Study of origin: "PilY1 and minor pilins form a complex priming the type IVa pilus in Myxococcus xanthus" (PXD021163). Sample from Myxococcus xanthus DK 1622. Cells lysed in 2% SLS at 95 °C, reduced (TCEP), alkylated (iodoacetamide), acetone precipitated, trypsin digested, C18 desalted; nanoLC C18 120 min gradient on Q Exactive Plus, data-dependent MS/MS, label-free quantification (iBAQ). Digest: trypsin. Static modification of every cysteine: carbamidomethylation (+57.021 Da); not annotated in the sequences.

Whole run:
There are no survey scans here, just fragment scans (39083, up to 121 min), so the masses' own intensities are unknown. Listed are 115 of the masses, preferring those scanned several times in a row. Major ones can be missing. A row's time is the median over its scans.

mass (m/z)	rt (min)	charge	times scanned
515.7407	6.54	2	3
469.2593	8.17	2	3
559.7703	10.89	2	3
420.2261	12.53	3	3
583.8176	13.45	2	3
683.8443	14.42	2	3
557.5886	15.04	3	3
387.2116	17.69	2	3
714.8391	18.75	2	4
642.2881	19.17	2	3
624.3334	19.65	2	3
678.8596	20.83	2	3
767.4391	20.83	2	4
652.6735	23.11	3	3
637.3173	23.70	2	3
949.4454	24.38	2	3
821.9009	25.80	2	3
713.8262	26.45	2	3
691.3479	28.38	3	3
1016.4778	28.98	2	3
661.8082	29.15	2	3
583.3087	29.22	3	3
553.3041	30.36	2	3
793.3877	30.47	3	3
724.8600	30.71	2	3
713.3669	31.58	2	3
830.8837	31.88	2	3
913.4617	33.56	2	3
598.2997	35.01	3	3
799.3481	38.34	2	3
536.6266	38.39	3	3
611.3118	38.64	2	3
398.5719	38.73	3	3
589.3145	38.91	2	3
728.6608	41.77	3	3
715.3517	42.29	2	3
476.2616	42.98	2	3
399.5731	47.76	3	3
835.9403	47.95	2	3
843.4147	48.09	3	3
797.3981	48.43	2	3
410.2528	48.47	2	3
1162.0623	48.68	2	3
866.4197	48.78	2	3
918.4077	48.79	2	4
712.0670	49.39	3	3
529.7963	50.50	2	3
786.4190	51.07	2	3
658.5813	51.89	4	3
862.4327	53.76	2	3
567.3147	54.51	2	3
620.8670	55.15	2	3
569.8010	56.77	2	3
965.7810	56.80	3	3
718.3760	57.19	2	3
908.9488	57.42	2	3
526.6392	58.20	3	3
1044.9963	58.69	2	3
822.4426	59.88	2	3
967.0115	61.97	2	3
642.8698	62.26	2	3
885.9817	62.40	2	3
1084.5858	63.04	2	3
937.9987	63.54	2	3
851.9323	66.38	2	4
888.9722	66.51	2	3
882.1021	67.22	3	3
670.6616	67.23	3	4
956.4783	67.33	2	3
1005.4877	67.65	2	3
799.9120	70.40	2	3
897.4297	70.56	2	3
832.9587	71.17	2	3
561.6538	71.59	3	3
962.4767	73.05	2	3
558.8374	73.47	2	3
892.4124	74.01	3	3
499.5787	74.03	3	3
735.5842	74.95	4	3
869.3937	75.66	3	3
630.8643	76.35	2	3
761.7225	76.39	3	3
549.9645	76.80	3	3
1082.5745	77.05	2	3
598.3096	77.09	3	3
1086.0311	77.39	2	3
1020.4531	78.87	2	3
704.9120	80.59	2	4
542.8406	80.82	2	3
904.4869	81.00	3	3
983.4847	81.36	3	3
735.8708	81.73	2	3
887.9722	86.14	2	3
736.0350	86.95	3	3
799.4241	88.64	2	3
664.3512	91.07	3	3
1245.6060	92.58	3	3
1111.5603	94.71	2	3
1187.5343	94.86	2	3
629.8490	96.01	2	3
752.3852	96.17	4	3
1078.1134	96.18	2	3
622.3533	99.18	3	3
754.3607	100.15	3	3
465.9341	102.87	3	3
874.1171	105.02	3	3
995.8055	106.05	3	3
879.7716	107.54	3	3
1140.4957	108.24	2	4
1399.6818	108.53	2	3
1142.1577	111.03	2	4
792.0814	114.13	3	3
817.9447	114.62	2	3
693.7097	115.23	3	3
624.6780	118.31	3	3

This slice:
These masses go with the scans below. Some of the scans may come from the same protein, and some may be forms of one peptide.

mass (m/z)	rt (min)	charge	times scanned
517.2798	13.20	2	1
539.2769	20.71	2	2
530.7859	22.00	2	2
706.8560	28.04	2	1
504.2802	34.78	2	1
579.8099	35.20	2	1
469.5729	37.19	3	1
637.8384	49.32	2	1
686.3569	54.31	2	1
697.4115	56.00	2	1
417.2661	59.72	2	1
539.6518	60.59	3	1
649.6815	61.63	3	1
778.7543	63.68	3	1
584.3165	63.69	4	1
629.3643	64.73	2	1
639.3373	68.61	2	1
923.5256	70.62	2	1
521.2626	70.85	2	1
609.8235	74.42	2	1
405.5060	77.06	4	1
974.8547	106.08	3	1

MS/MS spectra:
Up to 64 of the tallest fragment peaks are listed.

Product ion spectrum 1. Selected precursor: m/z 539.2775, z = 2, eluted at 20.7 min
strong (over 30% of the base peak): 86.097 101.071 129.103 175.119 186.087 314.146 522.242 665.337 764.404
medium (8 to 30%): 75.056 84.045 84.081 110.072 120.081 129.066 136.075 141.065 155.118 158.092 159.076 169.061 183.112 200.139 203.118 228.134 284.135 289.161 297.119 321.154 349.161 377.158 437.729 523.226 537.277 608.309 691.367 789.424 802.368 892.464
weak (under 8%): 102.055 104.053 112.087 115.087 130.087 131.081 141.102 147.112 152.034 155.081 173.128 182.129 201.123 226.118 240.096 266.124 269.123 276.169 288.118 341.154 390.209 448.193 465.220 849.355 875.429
Candidate peptides:
- GQQVGAFNTR, 99%
Ion assignments: 175.119 [y1], 276.169 [y2], 390.209 [y3], 537.277 [y4], 608.309 [y5], 665.337 [y6], 764.404 [y7], 892.464 [y8], 186.087 [b2], 314.146 [b3], 875.429 [y8-NH3], 437.729 [y8-H2O 2+], 169.061 [b2-NH3], 297.119 [b3-NH3], 158.092 [a2], 129.066 [int. GA], 200.139 [int. QV-CO], 228.134 [int. QV], 84.045 [Imm-Q-NH3], 101.071 [Imm-Q], 112.087 [Imm-R-NH3], 120.081 [Imm-F]

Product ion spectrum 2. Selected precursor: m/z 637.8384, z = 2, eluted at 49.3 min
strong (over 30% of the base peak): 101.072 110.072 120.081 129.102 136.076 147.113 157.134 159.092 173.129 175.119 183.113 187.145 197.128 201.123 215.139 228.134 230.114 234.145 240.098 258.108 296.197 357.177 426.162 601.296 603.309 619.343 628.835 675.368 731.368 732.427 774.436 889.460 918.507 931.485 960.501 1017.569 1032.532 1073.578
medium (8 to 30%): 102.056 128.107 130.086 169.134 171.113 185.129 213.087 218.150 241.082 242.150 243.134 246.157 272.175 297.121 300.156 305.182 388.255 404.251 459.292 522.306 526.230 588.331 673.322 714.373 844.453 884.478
Candidate peptides:
- QEVWISQVASK, 99%
Ion assignments: 147.113 [y1], 234.145 [y2], 305.182 [y3], 404.251 [y4], 619.343 [y6], 732.427 [y7], 918.507 [y8], 1017.569 [y9], 258.108 [b2], 357.177 [b3], 129.102 [y1-H2O], 130.086 [y1-NH3], 240.098 [b2-H2O], 241.082 [b2-NH3], 526.230 [b4-NH3], 101.072 [a1], 230.114 [a2], 628.835 [p-H2O 2+], 102.056 [Imm-E], 159.092 [Imm-W]

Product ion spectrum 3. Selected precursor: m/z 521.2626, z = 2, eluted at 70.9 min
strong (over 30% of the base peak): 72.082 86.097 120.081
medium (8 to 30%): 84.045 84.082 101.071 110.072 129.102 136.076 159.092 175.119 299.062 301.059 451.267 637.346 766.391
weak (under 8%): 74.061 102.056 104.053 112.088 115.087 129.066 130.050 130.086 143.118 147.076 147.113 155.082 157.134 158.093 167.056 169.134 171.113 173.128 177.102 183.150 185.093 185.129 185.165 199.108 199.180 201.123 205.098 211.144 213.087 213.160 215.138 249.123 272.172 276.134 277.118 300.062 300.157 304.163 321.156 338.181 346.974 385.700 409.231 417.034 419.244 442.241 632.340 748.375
Candidate peptides:
- AGFEWLYR, 99%
Ion assignments: 175.119 [y1], 338.181 [y2], 451.267 [y3], 637.346 [y4], 766.391 [y5], 129.066 [b2], 276.134 [b3], 158.093 [y1-NH3], 321.156 [y2-NH3], 748.375 [y5-H2O], 101.071 [a2], 177.102 [int. GF-CO], 205.098 [int. GF], 249.123 [int. FE-CO], 277.118 [int. FE], 84.045 [Imm-E-H2O], 86.097 [Imm-L/I], 102.056 [Imm-E], 112.088 [Imm-R-NH3], 120.081 [Imm-F], 136.076 [Imm-Y], 159.092 [Imm-W]

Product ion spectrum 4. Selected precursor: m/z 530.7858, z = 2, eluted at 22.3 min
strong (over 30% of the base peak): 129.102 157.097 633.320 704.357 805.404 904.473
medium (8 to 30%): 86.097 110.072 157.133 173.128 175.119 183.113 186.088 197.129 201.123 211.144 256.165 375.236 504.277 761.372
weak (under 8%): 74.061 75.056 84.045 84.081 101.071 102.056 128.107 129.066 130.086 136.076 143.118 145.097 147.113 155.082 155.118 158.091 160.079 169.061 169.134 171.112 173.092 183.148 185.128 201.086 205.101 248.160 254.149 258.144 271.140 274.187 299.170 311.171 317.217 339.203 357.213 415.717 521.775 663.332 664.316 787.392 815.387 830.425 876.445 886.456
Candidate peptides:
- GVVTAEETVR, 99%
Ion assignments: 175.119 [y1], 274.187 [y2], 375.236 [y3], 504.277 [y4], 633.320 [y5], 704.357 [y6], 805.404 [y7], 904.473 [y8], 157.097 [b2], 256.165 [b3], 357.213 [b4], 886.456 [b9], 158.091 [y1-NH3], 339.203 [b4-H2O], 129.102 [a2], 521.775 [p-H2O 2+], 145.097 [int. TA-CO], 155.082 [int. TA-H2O], 173.092 [int. TA], 173.128 [int. VT-CO], 183.113 [int. VT-H2O], 201.086 [int. AE], 201.123 [int. VT], 74.061 [Imm-T], 84.045 [Imm-E-H2O], 102.056 [Imm-E]

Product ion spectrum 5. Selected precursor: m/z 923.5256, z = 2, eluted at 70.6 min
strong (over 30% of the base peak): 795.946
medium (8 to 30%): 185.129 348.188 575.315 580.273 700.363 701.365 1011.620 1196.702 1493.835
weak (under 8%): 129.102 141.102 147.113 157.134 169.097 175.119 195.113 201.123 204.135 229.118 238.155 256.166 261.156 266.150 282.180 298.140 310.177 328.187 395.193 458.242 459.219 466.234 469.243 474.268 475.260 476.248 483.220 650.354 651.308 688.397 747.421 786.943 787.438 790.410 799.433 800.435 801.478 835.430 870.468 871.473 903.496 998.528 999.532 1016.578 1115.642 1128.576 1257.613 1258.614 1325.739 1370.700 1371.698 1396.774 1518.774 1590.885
Candidate peptides:
- ALAPPAEGQPLLIVQSGGK, 99%
Ion assignments: 147.113 [y1], 204.135 [y2], 261.156 [y3], 348.188 [y4], 476.248 [y5], 575.315 [y6], 688.397 [y7], 801.478 [y8], 1011.620 [y10], 1196.702 [y12], 1325.739 [y13], 1396.774 [y14], 1493.835 [y15], 747.421 [y15 2+], 1590.885 [y16], 795.946 [y16 2+], 185.129 [b2], 256.166 [b3], 650.354 [b7], 835.430 [b9], 129.102 [y1-H2O], 459.219 [y5-NH3], 786.943 [y16-H2O 2+], 787.438 [y16-NH3 2+], 238.155 [b3-H2O], 157.134 [a2], 141.102 [int. AP-CO], 169.097 [int. AP], 195.113 [int. PP], 266.150 [int. APP], 282.180 [int. LAP], 298.140 [int. PAE], 395.193 [int. PPAE], 483.220 [int. PAEGQ], 580.273 [int. PPAEGQ]
Apparently also in the isolation window: EVVFIEEQAVPEGIER [z=2] - 175.119 [y1], 229.118 [b2], 328.187 [b3], 474.268 [y4], 700.363 [y6], 799.433 [y7], 870.468 [y8], 998.528 [y9]

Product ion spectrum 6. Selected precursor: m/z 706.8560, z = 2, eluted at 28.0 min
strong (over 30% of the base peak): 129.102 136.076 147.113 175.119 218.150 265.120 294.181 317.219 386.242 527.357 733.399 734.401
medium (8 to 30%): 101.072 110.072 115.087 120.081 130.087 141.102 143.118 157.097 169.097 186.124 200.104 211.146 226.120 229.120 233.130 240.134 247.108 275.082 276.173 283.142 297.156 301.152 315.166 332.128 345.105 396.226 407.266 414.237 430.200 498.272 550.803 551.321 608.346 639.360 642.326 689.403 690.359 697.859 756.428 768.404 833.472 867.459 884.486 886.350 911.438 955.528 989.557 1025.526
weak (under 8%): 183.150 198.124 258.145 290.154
Candidate peptides:
- LDGGDAQNDPIVAK, 99%
Ion assignments: 147.113 [y1], 218.150 [y2], 317.219 [y3], 527.357 [y5], 756.428 [y7], 884.486 [y8], 955.528 [y9], 229.120 [b2], 886.350 [b9], 129.102 [y1-H2O], 130.087 [y1-NH3], 867.459 [y8-NH3], 258.145 [a3], 697.859 [p-H2O 2+], 345.105 [int. DGGD], 101.072 [Imm-Q]

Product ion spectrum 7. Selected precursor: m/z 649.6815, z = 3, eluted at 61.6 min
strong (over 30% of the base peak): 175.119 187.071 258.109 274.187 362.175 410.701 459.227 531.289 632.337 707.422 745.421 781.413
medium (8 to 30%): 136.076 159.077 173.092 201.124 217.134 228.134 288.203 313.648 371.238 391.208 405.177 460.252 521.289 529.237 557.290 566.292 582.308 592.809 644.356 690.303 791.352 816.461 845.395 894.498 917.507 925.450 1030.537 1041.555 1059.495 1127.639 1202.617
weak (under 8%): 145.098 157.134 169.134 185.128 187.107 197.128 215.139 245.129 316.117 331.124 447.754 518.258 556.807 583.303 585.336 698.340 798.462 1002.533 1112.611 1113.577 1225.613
Candidate peptides:
- DAEGRPPPPLTAITAADVR, 99%
Ion assignments: 175.119 [y1], 274.187 [y2], 460.252 [y4], 531.289 [y5], 632.337 [y6], 745.421 [y7], 816.461 [y8], 917.507 [y9], 1127.639 [y11], 187.071 [b2], 316.117 [b3], 529.237 [b5], 313.648 [b6 2+], 362.175 [b7 2+], 410.701 [b8 2+], 459.227 [b9 2+], 1030.537 [b10], 566.292 [b11 2+], 1202.617 [b12], 1113.577 [b11-H2O], 557.290 [b11-H2O 2+], 592.809 [b12-H2O 2+], 159.077 [a2], 1002.533 [a10], 145.098 [int. TA-CO], 157.134 [int. AI-CO], 173.092 [int. TA], 185.128 [int. AI], 197.128 [int. LT-H2O], 215.139 [int. LT], 258.109 [int. AEG]

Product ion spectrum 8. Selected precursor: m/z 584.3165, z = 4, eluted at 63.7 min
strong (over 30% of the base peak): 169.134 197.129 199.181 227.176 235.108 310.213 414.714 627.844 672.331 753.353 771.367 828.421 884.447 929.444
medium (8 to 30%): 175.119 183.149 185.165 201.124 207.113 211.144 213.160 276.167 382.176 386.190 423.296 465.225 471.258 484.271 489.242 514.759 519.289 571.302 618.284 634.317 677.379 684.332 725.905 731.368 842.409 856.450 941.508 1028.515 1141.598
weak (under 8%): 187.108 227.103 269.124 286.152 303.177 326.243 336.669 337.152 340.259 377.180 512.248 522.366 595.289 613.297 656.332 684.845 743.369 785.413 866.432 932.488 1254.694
Candidate peptides:
- ERPETASLPVILVSAHDSSVAR, 99%
Ion assignments: 175.119 [y1], 519.289 [y5], 634.317 [y6], 842.409 [y8], 929.444 [y9], 465.225 [y9 2+], 1028.515 [y10], 514.759 [y10 2+], 1141.598 [y11], 571.302 [y11 2+], 627.844 [y12 2+], 677.379 [y13 2+], 725.905 [y14 2+], 484.271 [y14 3+], 286.152 [b2], 512.248 [b4], 613.297 [b5], 684.332 [b6], 771.367 [b7], 386.190 [b7 2+], 884.447 [b8], 269.124 [b2-NH3], 595.289 [b5-H2O], 753.353 [b7-H2O], 377.180 [b7-H2O 2+], 866.432 [b8-H2O], 656.332 [a6], 743.369 [a7], 856.450 [a8], 310.213 [int. LPV], 326.243 [int. VIL], 423.296 [int. LPVI], 522.366 [int. PVILV]
Apparently also in the isolation window: SFFLPSPDTR [z=2] - 235.108 [b2], 276.167 [y2], 382.176 [b3], 672.331 [y6], 785.413 [y7], 932.488 [y8]

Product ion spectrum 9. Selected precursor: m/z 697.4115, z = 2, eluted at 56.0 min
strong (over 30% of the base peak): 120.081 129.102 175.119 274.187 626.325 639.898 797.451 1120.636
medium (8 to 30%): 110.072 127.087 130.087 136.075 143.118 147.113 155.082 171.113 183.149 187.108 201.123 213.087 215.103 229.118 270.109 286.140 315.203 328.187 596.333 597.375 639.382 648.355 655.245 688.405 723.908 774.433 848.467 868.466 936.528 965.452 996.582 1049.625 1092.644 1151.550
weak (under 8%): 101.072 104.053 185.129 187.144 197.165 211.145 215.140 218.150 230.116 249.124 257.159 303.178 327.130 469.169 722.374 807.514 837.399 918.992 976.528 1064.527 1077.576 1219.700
Candidate peptides:
- DLVIRPLPSEVR, 99%
Ion assignments: 175.119 [y1], 274.187 [y2], 797.451 [y7], 639.898 [y11 2+], 229.118 [b2], 328.187 [b3], 597.375 [b5], 807.514 [b7], 1120.636 [b10], 1219.700 [b11], 257.159 [y2-NH3], 936.528 [y8-NH3], 201.123 [a2], 1092.644 [a10], 688.405 [p-H2O 2+]
Apparently also in the isolation window: AVFTQTVTSLEAK [z=2] - 147.113 [y1], 171.113 [b2], 218.150 [y2], 648.355 [y6], 848.467 [y8], 976.528 [y9], 1077.576 [y10]

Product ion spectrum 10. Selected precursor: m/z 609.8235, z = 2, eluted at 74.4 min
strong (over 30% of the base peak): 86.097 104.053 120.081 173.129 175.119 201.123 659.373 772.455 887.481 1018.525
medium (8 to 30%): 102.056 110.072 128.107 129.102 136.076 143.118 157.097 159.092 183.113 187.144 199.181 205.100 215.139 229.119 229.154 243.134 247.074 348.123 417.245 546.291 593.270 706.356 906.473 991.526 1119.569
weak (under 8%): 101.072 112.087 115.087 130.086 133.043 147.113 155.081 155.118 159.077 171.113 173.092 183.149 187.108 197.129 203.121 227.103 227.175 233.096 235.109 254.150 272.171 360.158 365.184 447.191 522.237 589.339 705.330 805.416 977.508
Candidate peptides:
- VTMDLLELER, 99%
Ion assignments: 175.119 [y1], 417.245 [y3], 546.291 [y4], 659.373 [y5], 772.455 [y6], 887.481 [y7], 1018.525 [y8], 1119.569 [y9], 201.123 [b2], 447.191 [b4], 183.113 [b2-H2O], 173.129 [a2], 199.181 [int. LL-CO], 205.100 [int. TM-CO], 215.139 [int. LE-CO], 227.175 [int. LL], 229.119 [int. DL], 233.096 [int. TM], 243.134 [int. LE], 247.074 [int. MD], 348.123 [int. TMD], 360.158 [int. MDL], 86.097 [Imm-L/I], 102.056 [Imm-E], 104.053 [Imm-M], 112.087 [Imm-R-NH3]

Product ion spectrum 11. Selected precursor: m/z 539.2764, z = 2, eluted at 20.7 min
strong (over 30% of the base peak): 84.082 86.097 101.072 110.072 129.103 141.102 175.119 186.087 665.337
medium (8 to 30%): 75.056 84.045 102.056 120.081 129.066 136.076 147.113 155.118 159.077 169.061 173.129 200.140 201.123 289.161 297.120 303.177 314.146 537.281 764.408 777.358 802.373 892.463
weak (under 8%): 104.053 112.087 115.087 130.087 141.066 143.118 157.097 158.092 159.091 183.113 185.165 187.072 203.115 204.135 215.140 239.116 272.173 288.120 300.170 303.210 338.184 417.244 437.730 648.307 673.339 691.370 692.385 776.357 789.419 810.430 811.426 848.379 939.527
Same precursor as scan 1 and at about the same time. Shared peaks include scan 1's b2, b3, y1, y4, y6, y7 and y8.
Candidate peptides:
- GQQVGAFNTR, 99%
Ion assignments: 175.119 [y1], 537.281 [y4], 665.337 [y6], 764.408 [y7], 892.463 [y8], 186.087 [b2], 314.146 [b3], 648.307 [y6-NH3], 437.730 [y8-H2O 2+], 169.061 [b2-NH3], 297.120 [b3-NH3], 158.092 [a2], 84.045 [Imm-Q-NH3], 101.072 [Imm-Q], 112.087 [Imm-R-NH3], 120.081 [Imm-F]

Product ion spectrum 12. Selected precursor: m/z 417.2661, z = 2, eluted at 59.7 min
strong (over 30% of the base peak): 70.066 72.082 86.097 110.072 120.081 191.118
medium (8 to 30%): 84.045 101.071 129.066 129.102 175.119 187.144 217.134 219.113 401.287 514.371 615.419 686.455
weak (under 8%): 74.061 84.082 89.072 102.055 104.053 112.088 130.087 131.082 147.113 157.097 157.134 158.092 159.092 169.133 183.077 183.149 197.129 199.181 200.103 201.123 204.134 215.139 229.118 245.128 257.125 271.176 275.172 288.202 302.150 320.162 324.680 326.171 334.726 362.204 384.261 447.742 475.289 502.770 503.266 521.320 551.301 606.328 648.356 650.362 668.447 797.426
Candidate peptides:
- FATILLR, 99%
Ion assignments: 175.119 [y1], 288.202 [y2], 401.287 [y3], 514.371 [y4], 615.419 [y5], 686.455 [y6], 219.113 [b2], 320.162 [b3], 158.092 [y1-NH3], 271.176 [y2-NH3], 384.261 [y3-NH3], 668.447 [y6-H2O], 334.726 [y6-H2O 2+], 302.150 [b3-H2O], 191.118 [a2], 187.144 [int. TI-CO], 197.129 [int. TI-H2O], 215.139 [int. TI], 74.061 [Imm-T], 86.097 [Imm-L/I], 112.088 [Imm-R-NH3], 120.081 [Imm-F]

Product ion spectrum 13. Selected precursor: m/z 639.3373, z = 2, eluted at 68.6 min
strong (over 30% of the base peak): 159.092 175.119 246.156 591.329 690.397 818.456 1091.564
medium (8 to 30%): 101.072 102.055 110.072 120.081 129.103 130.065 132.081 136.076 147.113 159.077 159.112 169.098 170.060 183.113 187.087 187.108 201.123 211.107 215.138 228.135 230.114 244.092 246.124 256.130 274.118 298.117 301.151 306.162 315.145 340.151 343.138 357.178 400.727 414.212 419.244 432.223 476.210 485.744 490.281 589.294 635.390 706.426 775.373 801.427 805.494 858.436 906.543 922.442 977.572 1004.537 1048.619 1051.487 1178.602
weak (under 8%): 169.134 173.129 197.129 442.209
Candidate peptides:
- VSSWQVTALMR, 99%
Ion assignments: 175.119 [y1], 306.162 [y2], 419.244 [y3], 490.281 [y4], 591.329 [y5], 690.397 [y6], 818.456 [y7], 1004.537 [y8], 1091.564 [y9], 1178.602 [y10], 187.108 [b2], 801.427 [y7-NH3], 400.727 [y7-H2O 2+], 169.098 [b2-H2O], 256.130 [b3-H2O], 442.209 [b4-H2O], 159.112 [a2], 173.129 [int. VT-CO], 183.113 [int. VT-H2O], 201.123 [int. VT], 228.135 [int. QV], 246.124 [int. SW-CO], 274.118 [int. SW], 315.145 [int. WQ], 414.212 [int. WQV], 101.072 [Imm-Q], 159.092 [Imm-W]

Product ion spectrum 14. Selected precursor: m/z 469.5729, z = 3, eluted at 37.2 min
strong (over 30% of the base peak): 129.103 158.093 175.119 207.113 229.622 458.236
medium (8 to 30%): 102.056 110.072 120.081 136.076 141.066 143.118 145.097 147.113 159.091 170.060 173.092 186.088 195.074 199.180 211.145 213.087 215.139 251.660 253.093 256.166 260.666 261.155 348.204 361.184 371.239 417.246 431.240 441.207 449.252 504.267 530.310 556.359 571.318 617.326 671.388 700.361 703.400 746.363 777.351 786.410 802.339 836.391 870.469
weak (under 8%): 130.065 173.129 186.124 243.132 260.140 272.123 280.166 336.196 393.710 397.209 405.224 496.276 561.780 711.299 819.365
Candidate peptides:
- NAVDHGLELPADR, 99%
Ion assignments: 175.119 [y1], 361.184 [y3], 458.236 [y4], 229.622 [y4 2+], 571.318 [y5], 700.361 [y6], 870.469 [y8], 504.267 [y9 2+], 561.780 [y10 2+], 186.088 [b2], 836.391 [b8], 441.207 [y4-NH3], 819.365 [b8-NH3], 158.093 [a2], 397.209 [int. LPAD], 102.056 [Imm-E], 110.072 [Imm-H]

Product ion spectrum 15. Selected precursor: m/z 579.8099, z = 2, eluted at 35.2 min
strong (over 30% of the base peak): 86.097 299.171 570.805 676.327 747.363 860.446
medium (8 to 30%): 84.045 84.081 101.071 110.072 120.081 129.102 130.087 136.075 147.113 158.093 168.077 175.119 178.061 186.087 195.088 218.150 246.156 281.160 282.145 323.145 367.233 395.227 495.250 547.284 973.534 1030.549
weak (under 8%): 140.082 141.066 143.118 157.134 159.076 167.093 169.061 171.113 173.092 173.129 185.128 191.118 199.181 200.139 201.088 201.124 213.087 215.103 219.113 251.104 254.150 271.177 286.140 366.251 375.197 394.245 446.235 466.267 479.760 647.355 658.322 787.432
Candidate peptides:
- QGLLAETAEAR, 99%
Ion assignments: 175.119 [y1], 246.156 [y2], 375.197 [y3], 446.235 [y4], 547.284 [y5], 676.327 [y6], 747.363 [y7], 860.446 [y8], 973.534 [y9], 1030.549 [y10], 186.087 [b2], 299.171 [b3], 658.322 [y6-H2O], 168.077 [b2-H2O], 169.061 [b2-NH3], 281.160 [b3-H2O], 282.145 [b3-NH3], 394.245 [b4-H2O], 395.227 [b4-NH3], 466.267 [b5-NH3], 101.071 [a1], 158.093 [a2], 271.177 [a3], 570.805 [p-H2O 2+], 143.118 [int. GL-CO], 157.134 [int. LA-CO], 171.113 [int. GL], 173.092 [int. TA], 185.128 [int. LA], 201.088 [int. AE], 84.045 [Imm-E-H2O], 86.097 [Imm-L/I]

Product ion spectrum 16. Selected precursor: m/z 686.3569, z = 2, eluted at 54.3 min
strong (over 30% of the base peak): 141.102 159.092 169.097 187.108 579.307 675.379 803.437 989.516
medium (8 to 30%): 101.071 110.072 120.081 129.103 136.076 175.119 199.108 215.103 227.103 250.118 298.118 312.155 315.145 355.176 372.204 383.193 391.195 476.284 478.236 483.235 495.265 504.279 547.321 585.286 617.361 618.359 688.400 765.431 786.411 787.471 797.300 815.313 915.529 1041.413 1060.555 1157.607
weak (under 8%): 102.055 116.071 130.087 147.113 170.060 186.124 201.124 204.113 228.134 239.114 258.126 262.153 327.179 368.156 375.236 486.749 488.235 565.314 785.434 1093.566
Candidate peptides:
- DVPAWQGAATLSR, 99%
Ion assignments: 175.119 [y1], 262.153 [y2], 375.236 [y3], 476.284 [y4], 547.321 [y5], 618.359 [y6], 675.379 [y7], 803.437 [y8], 989.516 [y9], 495.265 [y9 2+], 1060.555 [y10], 1157.607 [y11], 579.307 [y11 2+], 215.103 [b2], 312.155 [b3], 383.193 [b4], 785.434 [y8-H2O], 786.411 [y8-NH3], 486.749 [y9-NH3 2+], 187.108 [a2], 141.102 [int. PA-CO], 169.097 [int. PA], 201.124 [int. LS], 258.126 [int. AW], 315.145 [int. WQ], 355.176 [int. PAW], 483.235 [int. PAWQ], 101.071 [Imm-Q], 159.092 [Imm-W]
Apparently also in the isolation window: THESDTGSPEVQVALLSER [z=3] - 239.114 [b2], 368.156 [b3], 391.195 [y3], 504.279 [y4], 617.361 [y5], 688.400 [y6], 787.471 [y7], 815.313 [b8], 915.529 [y8], 1041.413 [b10]

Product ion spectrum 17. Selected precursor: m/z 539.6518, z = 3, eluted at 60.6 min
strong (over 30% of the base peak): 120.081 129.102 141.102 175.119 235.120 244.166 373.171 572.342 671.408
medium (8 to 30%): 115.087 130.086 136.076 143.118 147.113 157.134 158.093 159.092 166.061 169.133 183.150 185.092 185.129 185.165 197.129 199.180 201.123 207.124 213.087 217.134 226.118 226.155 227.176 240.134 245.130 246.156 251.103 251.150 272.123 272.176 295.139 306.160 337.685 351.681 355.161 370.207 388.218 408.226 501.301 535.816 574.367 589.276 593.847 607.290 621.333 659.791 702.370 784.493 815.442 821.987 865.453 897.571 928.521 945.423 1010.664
Candidate peptides:
- EKDPHLLLVALGSPK, 99%
Ion assignments: 147.113 [y1], 244.166 [y2], 388.218 [y4], 501.301 [y5], 251.150 [y5 2+], 572.342 [y6], 671.408 [y7], 784.493 [y8], 897.571 [y9], 1010.664 [y10], 574.367 [y11 2+], 373.171 [b3], 607.290 [b5], 129.102 [y1-H2O], 130.086 [y1-NH3], 226.155 [y2-H2O], 370.207 [y4-H2O], 240.134 [b2-H2O], 355.161 [b3-H2O], 589.276 [b5-H2O], 295.139 [b5-H2O 2+], 702.370 [b6-H2O], 351.681 [b6-H2O 2+], 815.442 [b7-H2O], 408.226 [b7-H2O 2+], 928.521 [b8-H2O]

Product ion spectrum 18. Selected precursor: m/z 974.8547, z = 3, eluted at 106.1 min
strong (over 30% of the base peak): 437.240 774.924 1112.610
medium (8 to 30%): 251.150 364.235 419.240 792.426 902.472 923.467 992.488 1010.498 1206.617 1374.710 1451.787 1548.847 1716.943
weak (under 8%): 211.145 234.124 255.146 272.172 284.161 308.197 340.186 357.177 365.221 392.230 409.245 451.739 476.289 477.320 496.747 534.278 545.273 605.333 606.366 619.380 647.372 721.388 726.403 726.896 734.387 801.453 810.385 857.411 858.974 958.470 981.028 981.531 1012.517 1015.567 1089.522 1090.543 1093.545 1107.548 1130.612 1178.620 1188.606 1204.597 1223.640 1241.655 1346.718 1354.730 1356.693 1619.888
Candidate peptides:
- IHILEDAMSPVPAPPLEPLPASLDFPR, 99%
Ion assignments: 272.172 [y2], 419.240 [y3], 734.387 [y6], 902.472 [y8], 451.739 [y8 2+], 1015.567 [y9], 1112.610 [y10], 1241.655 [y11], 1354.730 [y12], 1451.787 [y13], 726.403 [y13 2+], 1548.847 [y14], 774.924 [y14 2+], 1619.888 [y15], 1716.943 [y16], 858.974 [y16 2+], 1223.640 [y23 2+], 251.150 [b2], 364.235 [b3], 477.320 [b4], 606.366 [b5], 721.388 [b6], 792.426 [b7], 923.467 [b8], 1010.498 [b9], 1107.548 [b10], 1206.617 [b11], 1374.710 [b13], 255.146 [y2-NH3], 992.488 [b9-H2O], 496.747 [b9-H2O 2+], 545.273 [b10-H2O 2+], 1188.606 [b11-H2O], 1356.693 [b13-H2O], 1178.620 [a11], 1346.718 [a13], 211.145 [int. PL], 284.161 [int. SPV], 308.197 [int. PPL], 340.186 [int. PLE], 365.221 [int. PVPA], 437.240 [int. PPLE], 476.289 [int. PAPPL], 605.333 [int. PAPPLE], 647.372 [int. PPLEPL]

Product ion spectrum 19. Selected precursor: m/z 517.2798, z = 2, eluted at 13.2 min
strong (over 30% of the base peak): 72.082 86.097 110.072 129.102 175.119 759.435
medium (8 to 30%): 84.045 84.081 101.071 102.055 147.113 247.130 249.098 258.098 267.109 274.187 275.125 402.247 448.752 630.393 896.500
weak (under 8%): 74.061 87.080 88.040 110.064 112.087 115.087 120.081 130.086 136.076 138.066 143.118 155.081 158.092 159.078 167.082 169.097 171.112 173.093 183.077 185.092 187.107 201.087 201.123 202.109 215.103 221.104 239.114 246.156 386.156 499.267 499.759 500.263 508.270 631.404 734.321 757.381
Candidate peptides:
- HHEGALTLR, 98%
Ion assignments: 175.119 [y1], 630.393 [y6], 759.435 [y7], 896.500 [y8], 448.752 [y8 2+], 275.125 [b2], 158.092 [y1-NH3], 386.156 [b3-H2O], 247.130 [a2], 239.114 [int. HE-CO], 249.098 [int. HE-H2O], 267.109 [int. HE], 74.061 [Imm-T], 84.045 [Imm-E-H2O], 86.097 [Imm-L/I], 102.055 [Imm-E], 110.072 [Imm-H], 112.087 [Imm-R-NH3]

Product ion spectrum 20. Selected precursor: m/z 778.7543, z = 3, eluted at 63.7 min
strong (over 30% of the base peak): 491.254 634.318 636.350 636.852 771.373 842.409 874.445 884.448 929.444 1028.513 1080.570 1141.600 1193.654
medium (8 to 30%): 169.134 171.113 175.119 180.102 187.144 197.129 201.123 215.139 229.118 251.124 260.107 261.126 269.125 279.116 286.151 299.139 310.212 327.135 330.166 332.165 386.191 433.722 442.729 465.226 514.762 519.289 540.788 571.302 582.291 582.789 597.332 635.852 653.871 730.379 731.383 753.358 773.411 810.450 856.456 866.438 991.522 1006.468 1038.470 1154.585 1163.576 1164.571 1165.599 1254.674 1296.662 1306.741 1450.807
The same neutral mass as scan 8, at another charge and at about the same time. Recurring here: that scan's y6, y8, y9, y9 2+, y10, y10 2+, y11 and y11 2+.
Candidate peptides:
- ERPETASLPVILVSAHDSSVAR, 99%
Ion assignments: 175.119 [y1], 519.289 [y5], 634.318 [y6], 842.409 [y8], 929.444 [y9], 465.226 [y9 2+], 1028.513 [y10], 514.762 [y10 2+], 1141.600 [y11], 571.302 [y11 2+], 1254.674 [y12], 1450.807 [y14], 286.151 [b2], 771.373 [b7], 386.191 [b7 2+], 884.448 [b8], 442.729 [b8 2+], 491.254 [b9 2+], 1080.570 [b10], 540.788 [b10 2+], 1193.654 [b11], 597.332 [b11 2+], 1306.741 [b12], 653.871 [b12 2+], 269.125 [b2-NH3], 753.358 [b7-H2O], 866.438 [b8-H2O], 433.722 [b8-H2O 2+], 856.456 [a8], 169.134 [int. PV-CO], 171.113 [int. VA], 197.129 [int. PV], 201.123 [int. SL], 310.212 [int. LPV]

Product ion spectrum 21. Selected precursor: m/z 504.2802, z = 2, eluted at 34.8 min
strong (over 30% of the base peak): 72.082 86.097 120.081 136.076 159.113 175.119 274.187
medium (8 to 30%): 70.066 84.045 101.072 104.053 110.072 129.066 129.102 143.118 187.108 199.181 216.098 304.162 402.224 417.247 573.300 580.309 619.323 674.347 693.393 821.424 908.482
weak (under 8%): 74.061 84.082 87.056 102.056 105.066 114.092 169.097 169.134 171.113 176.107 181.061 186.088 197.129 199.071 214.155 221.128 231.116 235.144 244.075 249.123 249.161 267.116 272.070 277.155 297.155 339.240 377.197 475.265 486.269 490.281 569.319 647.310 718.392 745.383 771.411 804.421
Candidate peptides:
- VSQLYLER, 99%
Ion assignments: 175.119 [y1], 304.162 [y2], 417.247 [y3], 580.309 [y4], 693.393 [y5], 908.482 [y7], 187.108 [b2], 804.421 [y6-NH3], 402.224 [y6-H2O 2+], 169.097 [b2-H2O], 297.155 [b3-H2O], 573.300 [b5-H2O], 159.113 [a2], 216.098 [int. SQ], 249.161 [int. LY-CO], 277.155 [int. LY], 72.082 [Imm-V], 84.045 [Imm-E-H2O], 86.097 [Imm-L/I], 101.072 [Imm-Q], 102.056 [Imm-E], 136.076 [Imm-Y]

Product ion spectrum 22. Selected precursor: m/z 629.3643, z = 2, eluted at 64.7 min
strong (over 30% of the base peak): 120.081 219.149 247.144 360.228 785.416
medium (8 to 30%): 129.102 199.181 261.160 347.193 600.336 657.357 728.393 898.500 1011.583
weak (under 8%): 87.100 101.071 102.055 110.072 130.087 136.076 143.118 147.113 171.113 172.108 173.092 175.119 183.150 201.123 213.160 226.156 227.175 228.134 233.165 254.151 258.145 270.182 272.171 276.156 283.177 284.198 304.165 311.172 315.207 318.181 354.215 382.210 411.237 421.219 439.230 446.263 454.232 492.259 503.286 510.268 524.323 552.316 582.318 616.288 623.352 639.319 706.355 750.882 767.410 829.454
Candidate peptides:
- VFLLGAGPGVAEK, 99%
Ion assignments: 147.113 [y1], 276.156 [y2], 347.193 [y3], 446.263 [y4], 503.286 [y5], 600.336 [y6], 657.357 [y7], 728.393 [y8], 785.416 [y9], 898.500 [y10], 1011.583 [y11], 247.144 [b2], 360.228 [b3], 129.102 [y1-H2O], 130.087 [y1-NH3], 258.145 [y2-H2O], 767.410 [y9-H2O], 219.149 [a2], 143.118 [int. LG-CO], 171.113 [int. LG], 199.181 [int. LL-CO], 227.175 [int. LL], 228.134 [int. GVA], 233.165 [int. FL-CO], 254.151 [int. PGV], 261.160 [int. FL], 284.198 [int. LLG], 311.172 [int. GPGV], 454.232 [int. PGVAE], 102.055 [Imm-E], 120.081 [Imm-F]

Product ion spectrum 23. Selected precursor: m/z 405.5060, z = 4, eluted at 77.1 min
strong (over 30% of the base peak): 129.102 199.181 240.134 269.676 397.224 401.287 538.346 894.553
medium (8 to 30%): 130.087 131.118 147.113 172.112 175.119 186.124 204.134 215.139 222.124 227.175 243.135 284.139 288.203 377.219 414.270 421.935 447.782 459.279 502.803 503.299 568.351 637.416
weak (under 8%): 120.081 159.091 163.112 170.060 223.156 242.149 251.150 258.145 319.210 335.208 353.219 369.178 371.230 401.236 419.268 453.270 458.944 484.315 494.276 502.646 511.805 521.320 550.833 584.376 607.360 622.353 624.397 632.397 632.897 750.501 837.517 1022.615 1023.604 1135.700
Candidate peptides:
- LLEKLQGSLVHLLR, 99%
Ion assignments: 175.119 [y1], 288.203 [y2], 401.287 [y3], 538.346 [y4], 269.676 [y4 2+], 637.416 [y5], 319.210 [y5 2+], 750.501 [y6], 419.268 [y7 2+], 894.553 [y8], 447.782 [y8 2+], 1022.615 [y9], 511.805 [y9 2+], 1135.700 [y10], 568.351 [y10 2+], 632.397 [y11 2+], 421.935 [y11 3+], 502.646 [y13 3+], 227.175 [b2], 484.315 [b4], 521.320 [y4-NH3], 502.803 [y9-H2O 2+], 503.299 [y9-NH3 2+], 199.181 [a2], 215.139 [int. LE-CO], 223.156 [int. HL-CO], 240.134 [int. EK-H2O], 242.149 [int. LQ], 243.135 [int. LE], 251.150 [int. HL], 258.145 [int. EK], 353.219 [int. LEK-H2O], 371.230 [int. LEK]

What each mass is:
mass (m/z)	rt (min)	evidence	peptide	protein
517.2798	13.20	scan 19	HHEGALTLR	histidine kinase (Q1CZK9)
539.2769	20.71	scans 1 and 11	GQQVGAFNTR	Nicotinamidase (Q1D0W0)
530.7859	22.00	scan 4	GVVTAEETVR	histidine kinase (Q1CZK9)
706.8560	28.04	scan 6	LDGGDAQNDPIVAK	Glycosyl transferase, WecB/TagA/CpsF family (Q1CVL7)
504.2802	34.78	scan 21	VSQLYLER	Nicotinamidase (Q1D0W0)
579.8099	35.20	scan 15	QGLLAETAEAR	histidine kinase (Q1CZK9)
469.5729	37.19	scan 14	NAVDHGLELPADR	histidine kinase (Q1CZK9)
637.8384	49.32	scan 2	QEVWISQVASK	Glycosyl transferase, WecB/TagA/CpsF family (Q1CVL7)
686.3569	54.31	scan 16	DVPAWQGAATLSR	histidine kinase (Q1CZK9)
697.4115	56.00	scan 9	DLVIRPLPSEVR	histidine kinase (Q1CZK9)
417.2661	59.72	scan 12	FATILLR	Glycosyl transferase, WecB/TagA/CpsF family (Q1CVL7)
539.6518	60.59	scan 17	EKDPHLLLVALGSPK	Glycosyl transferase, WecB/TagA/CpsF family (Q1CVL7)
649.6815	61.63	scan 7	DAEGRPPPPLTAITAADVR	Nicotinamidase (Q1D0W0)
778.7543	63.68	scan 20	ERPETASLPVILVSAHDSSVAR	histidine kinase (Q1CZK9)
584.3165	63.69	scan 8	ERPETASLPVILVSAHDSSVAR	histidine kinase (Q1CZK9)
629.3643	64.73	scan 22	VFLLGAGPGVAEK	Glycosyl transferase, WecB/TagA/CpsF family (Q1CVL7)
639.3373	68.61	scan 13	VSSWQVTALMR	histidine kinase (Q1CZK9)
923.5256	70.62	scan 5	ALAPPAEGQPLLIVQSGGK	histidine kinase (Q1CZK9)
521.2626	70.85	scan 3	AGFEWLYR	Glycosyl transferase, WecB/TagA/CpsF family (Q1CVL7)
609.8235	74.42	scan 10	VTMDLLELER	histidine kinase (Q1CZK9)
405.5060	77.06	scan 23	LLEKLQGSLVHLLR	histidine kinase (Q1CZK9)
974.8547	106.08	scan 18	IHILEDAMSPVPAPPLEPLPASLDFPR	Nicotinamidase (Q1D0W0)

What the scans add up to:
- Scans 1, 7, 11, 18 and 21: 4 peptides of Nicotinamidase (MXAN_5574, Q1D0W0). These scans cover residues 14-21, 112-130, 219-228 and 272-298 of its 323 residues.
- Scans 2, 3, 6, 12, 17 and 22: 6 peptides of Glycosyl transferase, WecB/TagA/CpsF family (MXAN_7451, Q1CVL7). These scans cover residues 121-133, 156-169, 172-197, 227-234 and 253-259 of its 271 residues.
- Scans 4, 5, 8, 9, 10, 13, 14, 15, 16, 19, 20 and 23: 11 peptides of histidine kinase (MXAN_6029, Q1CZK9). These scans cover residues 25-34, 178-188, 217-227, 300-326, 332-340, 372-381, 508-526, 540-564 and 656-677 of its 714 residues.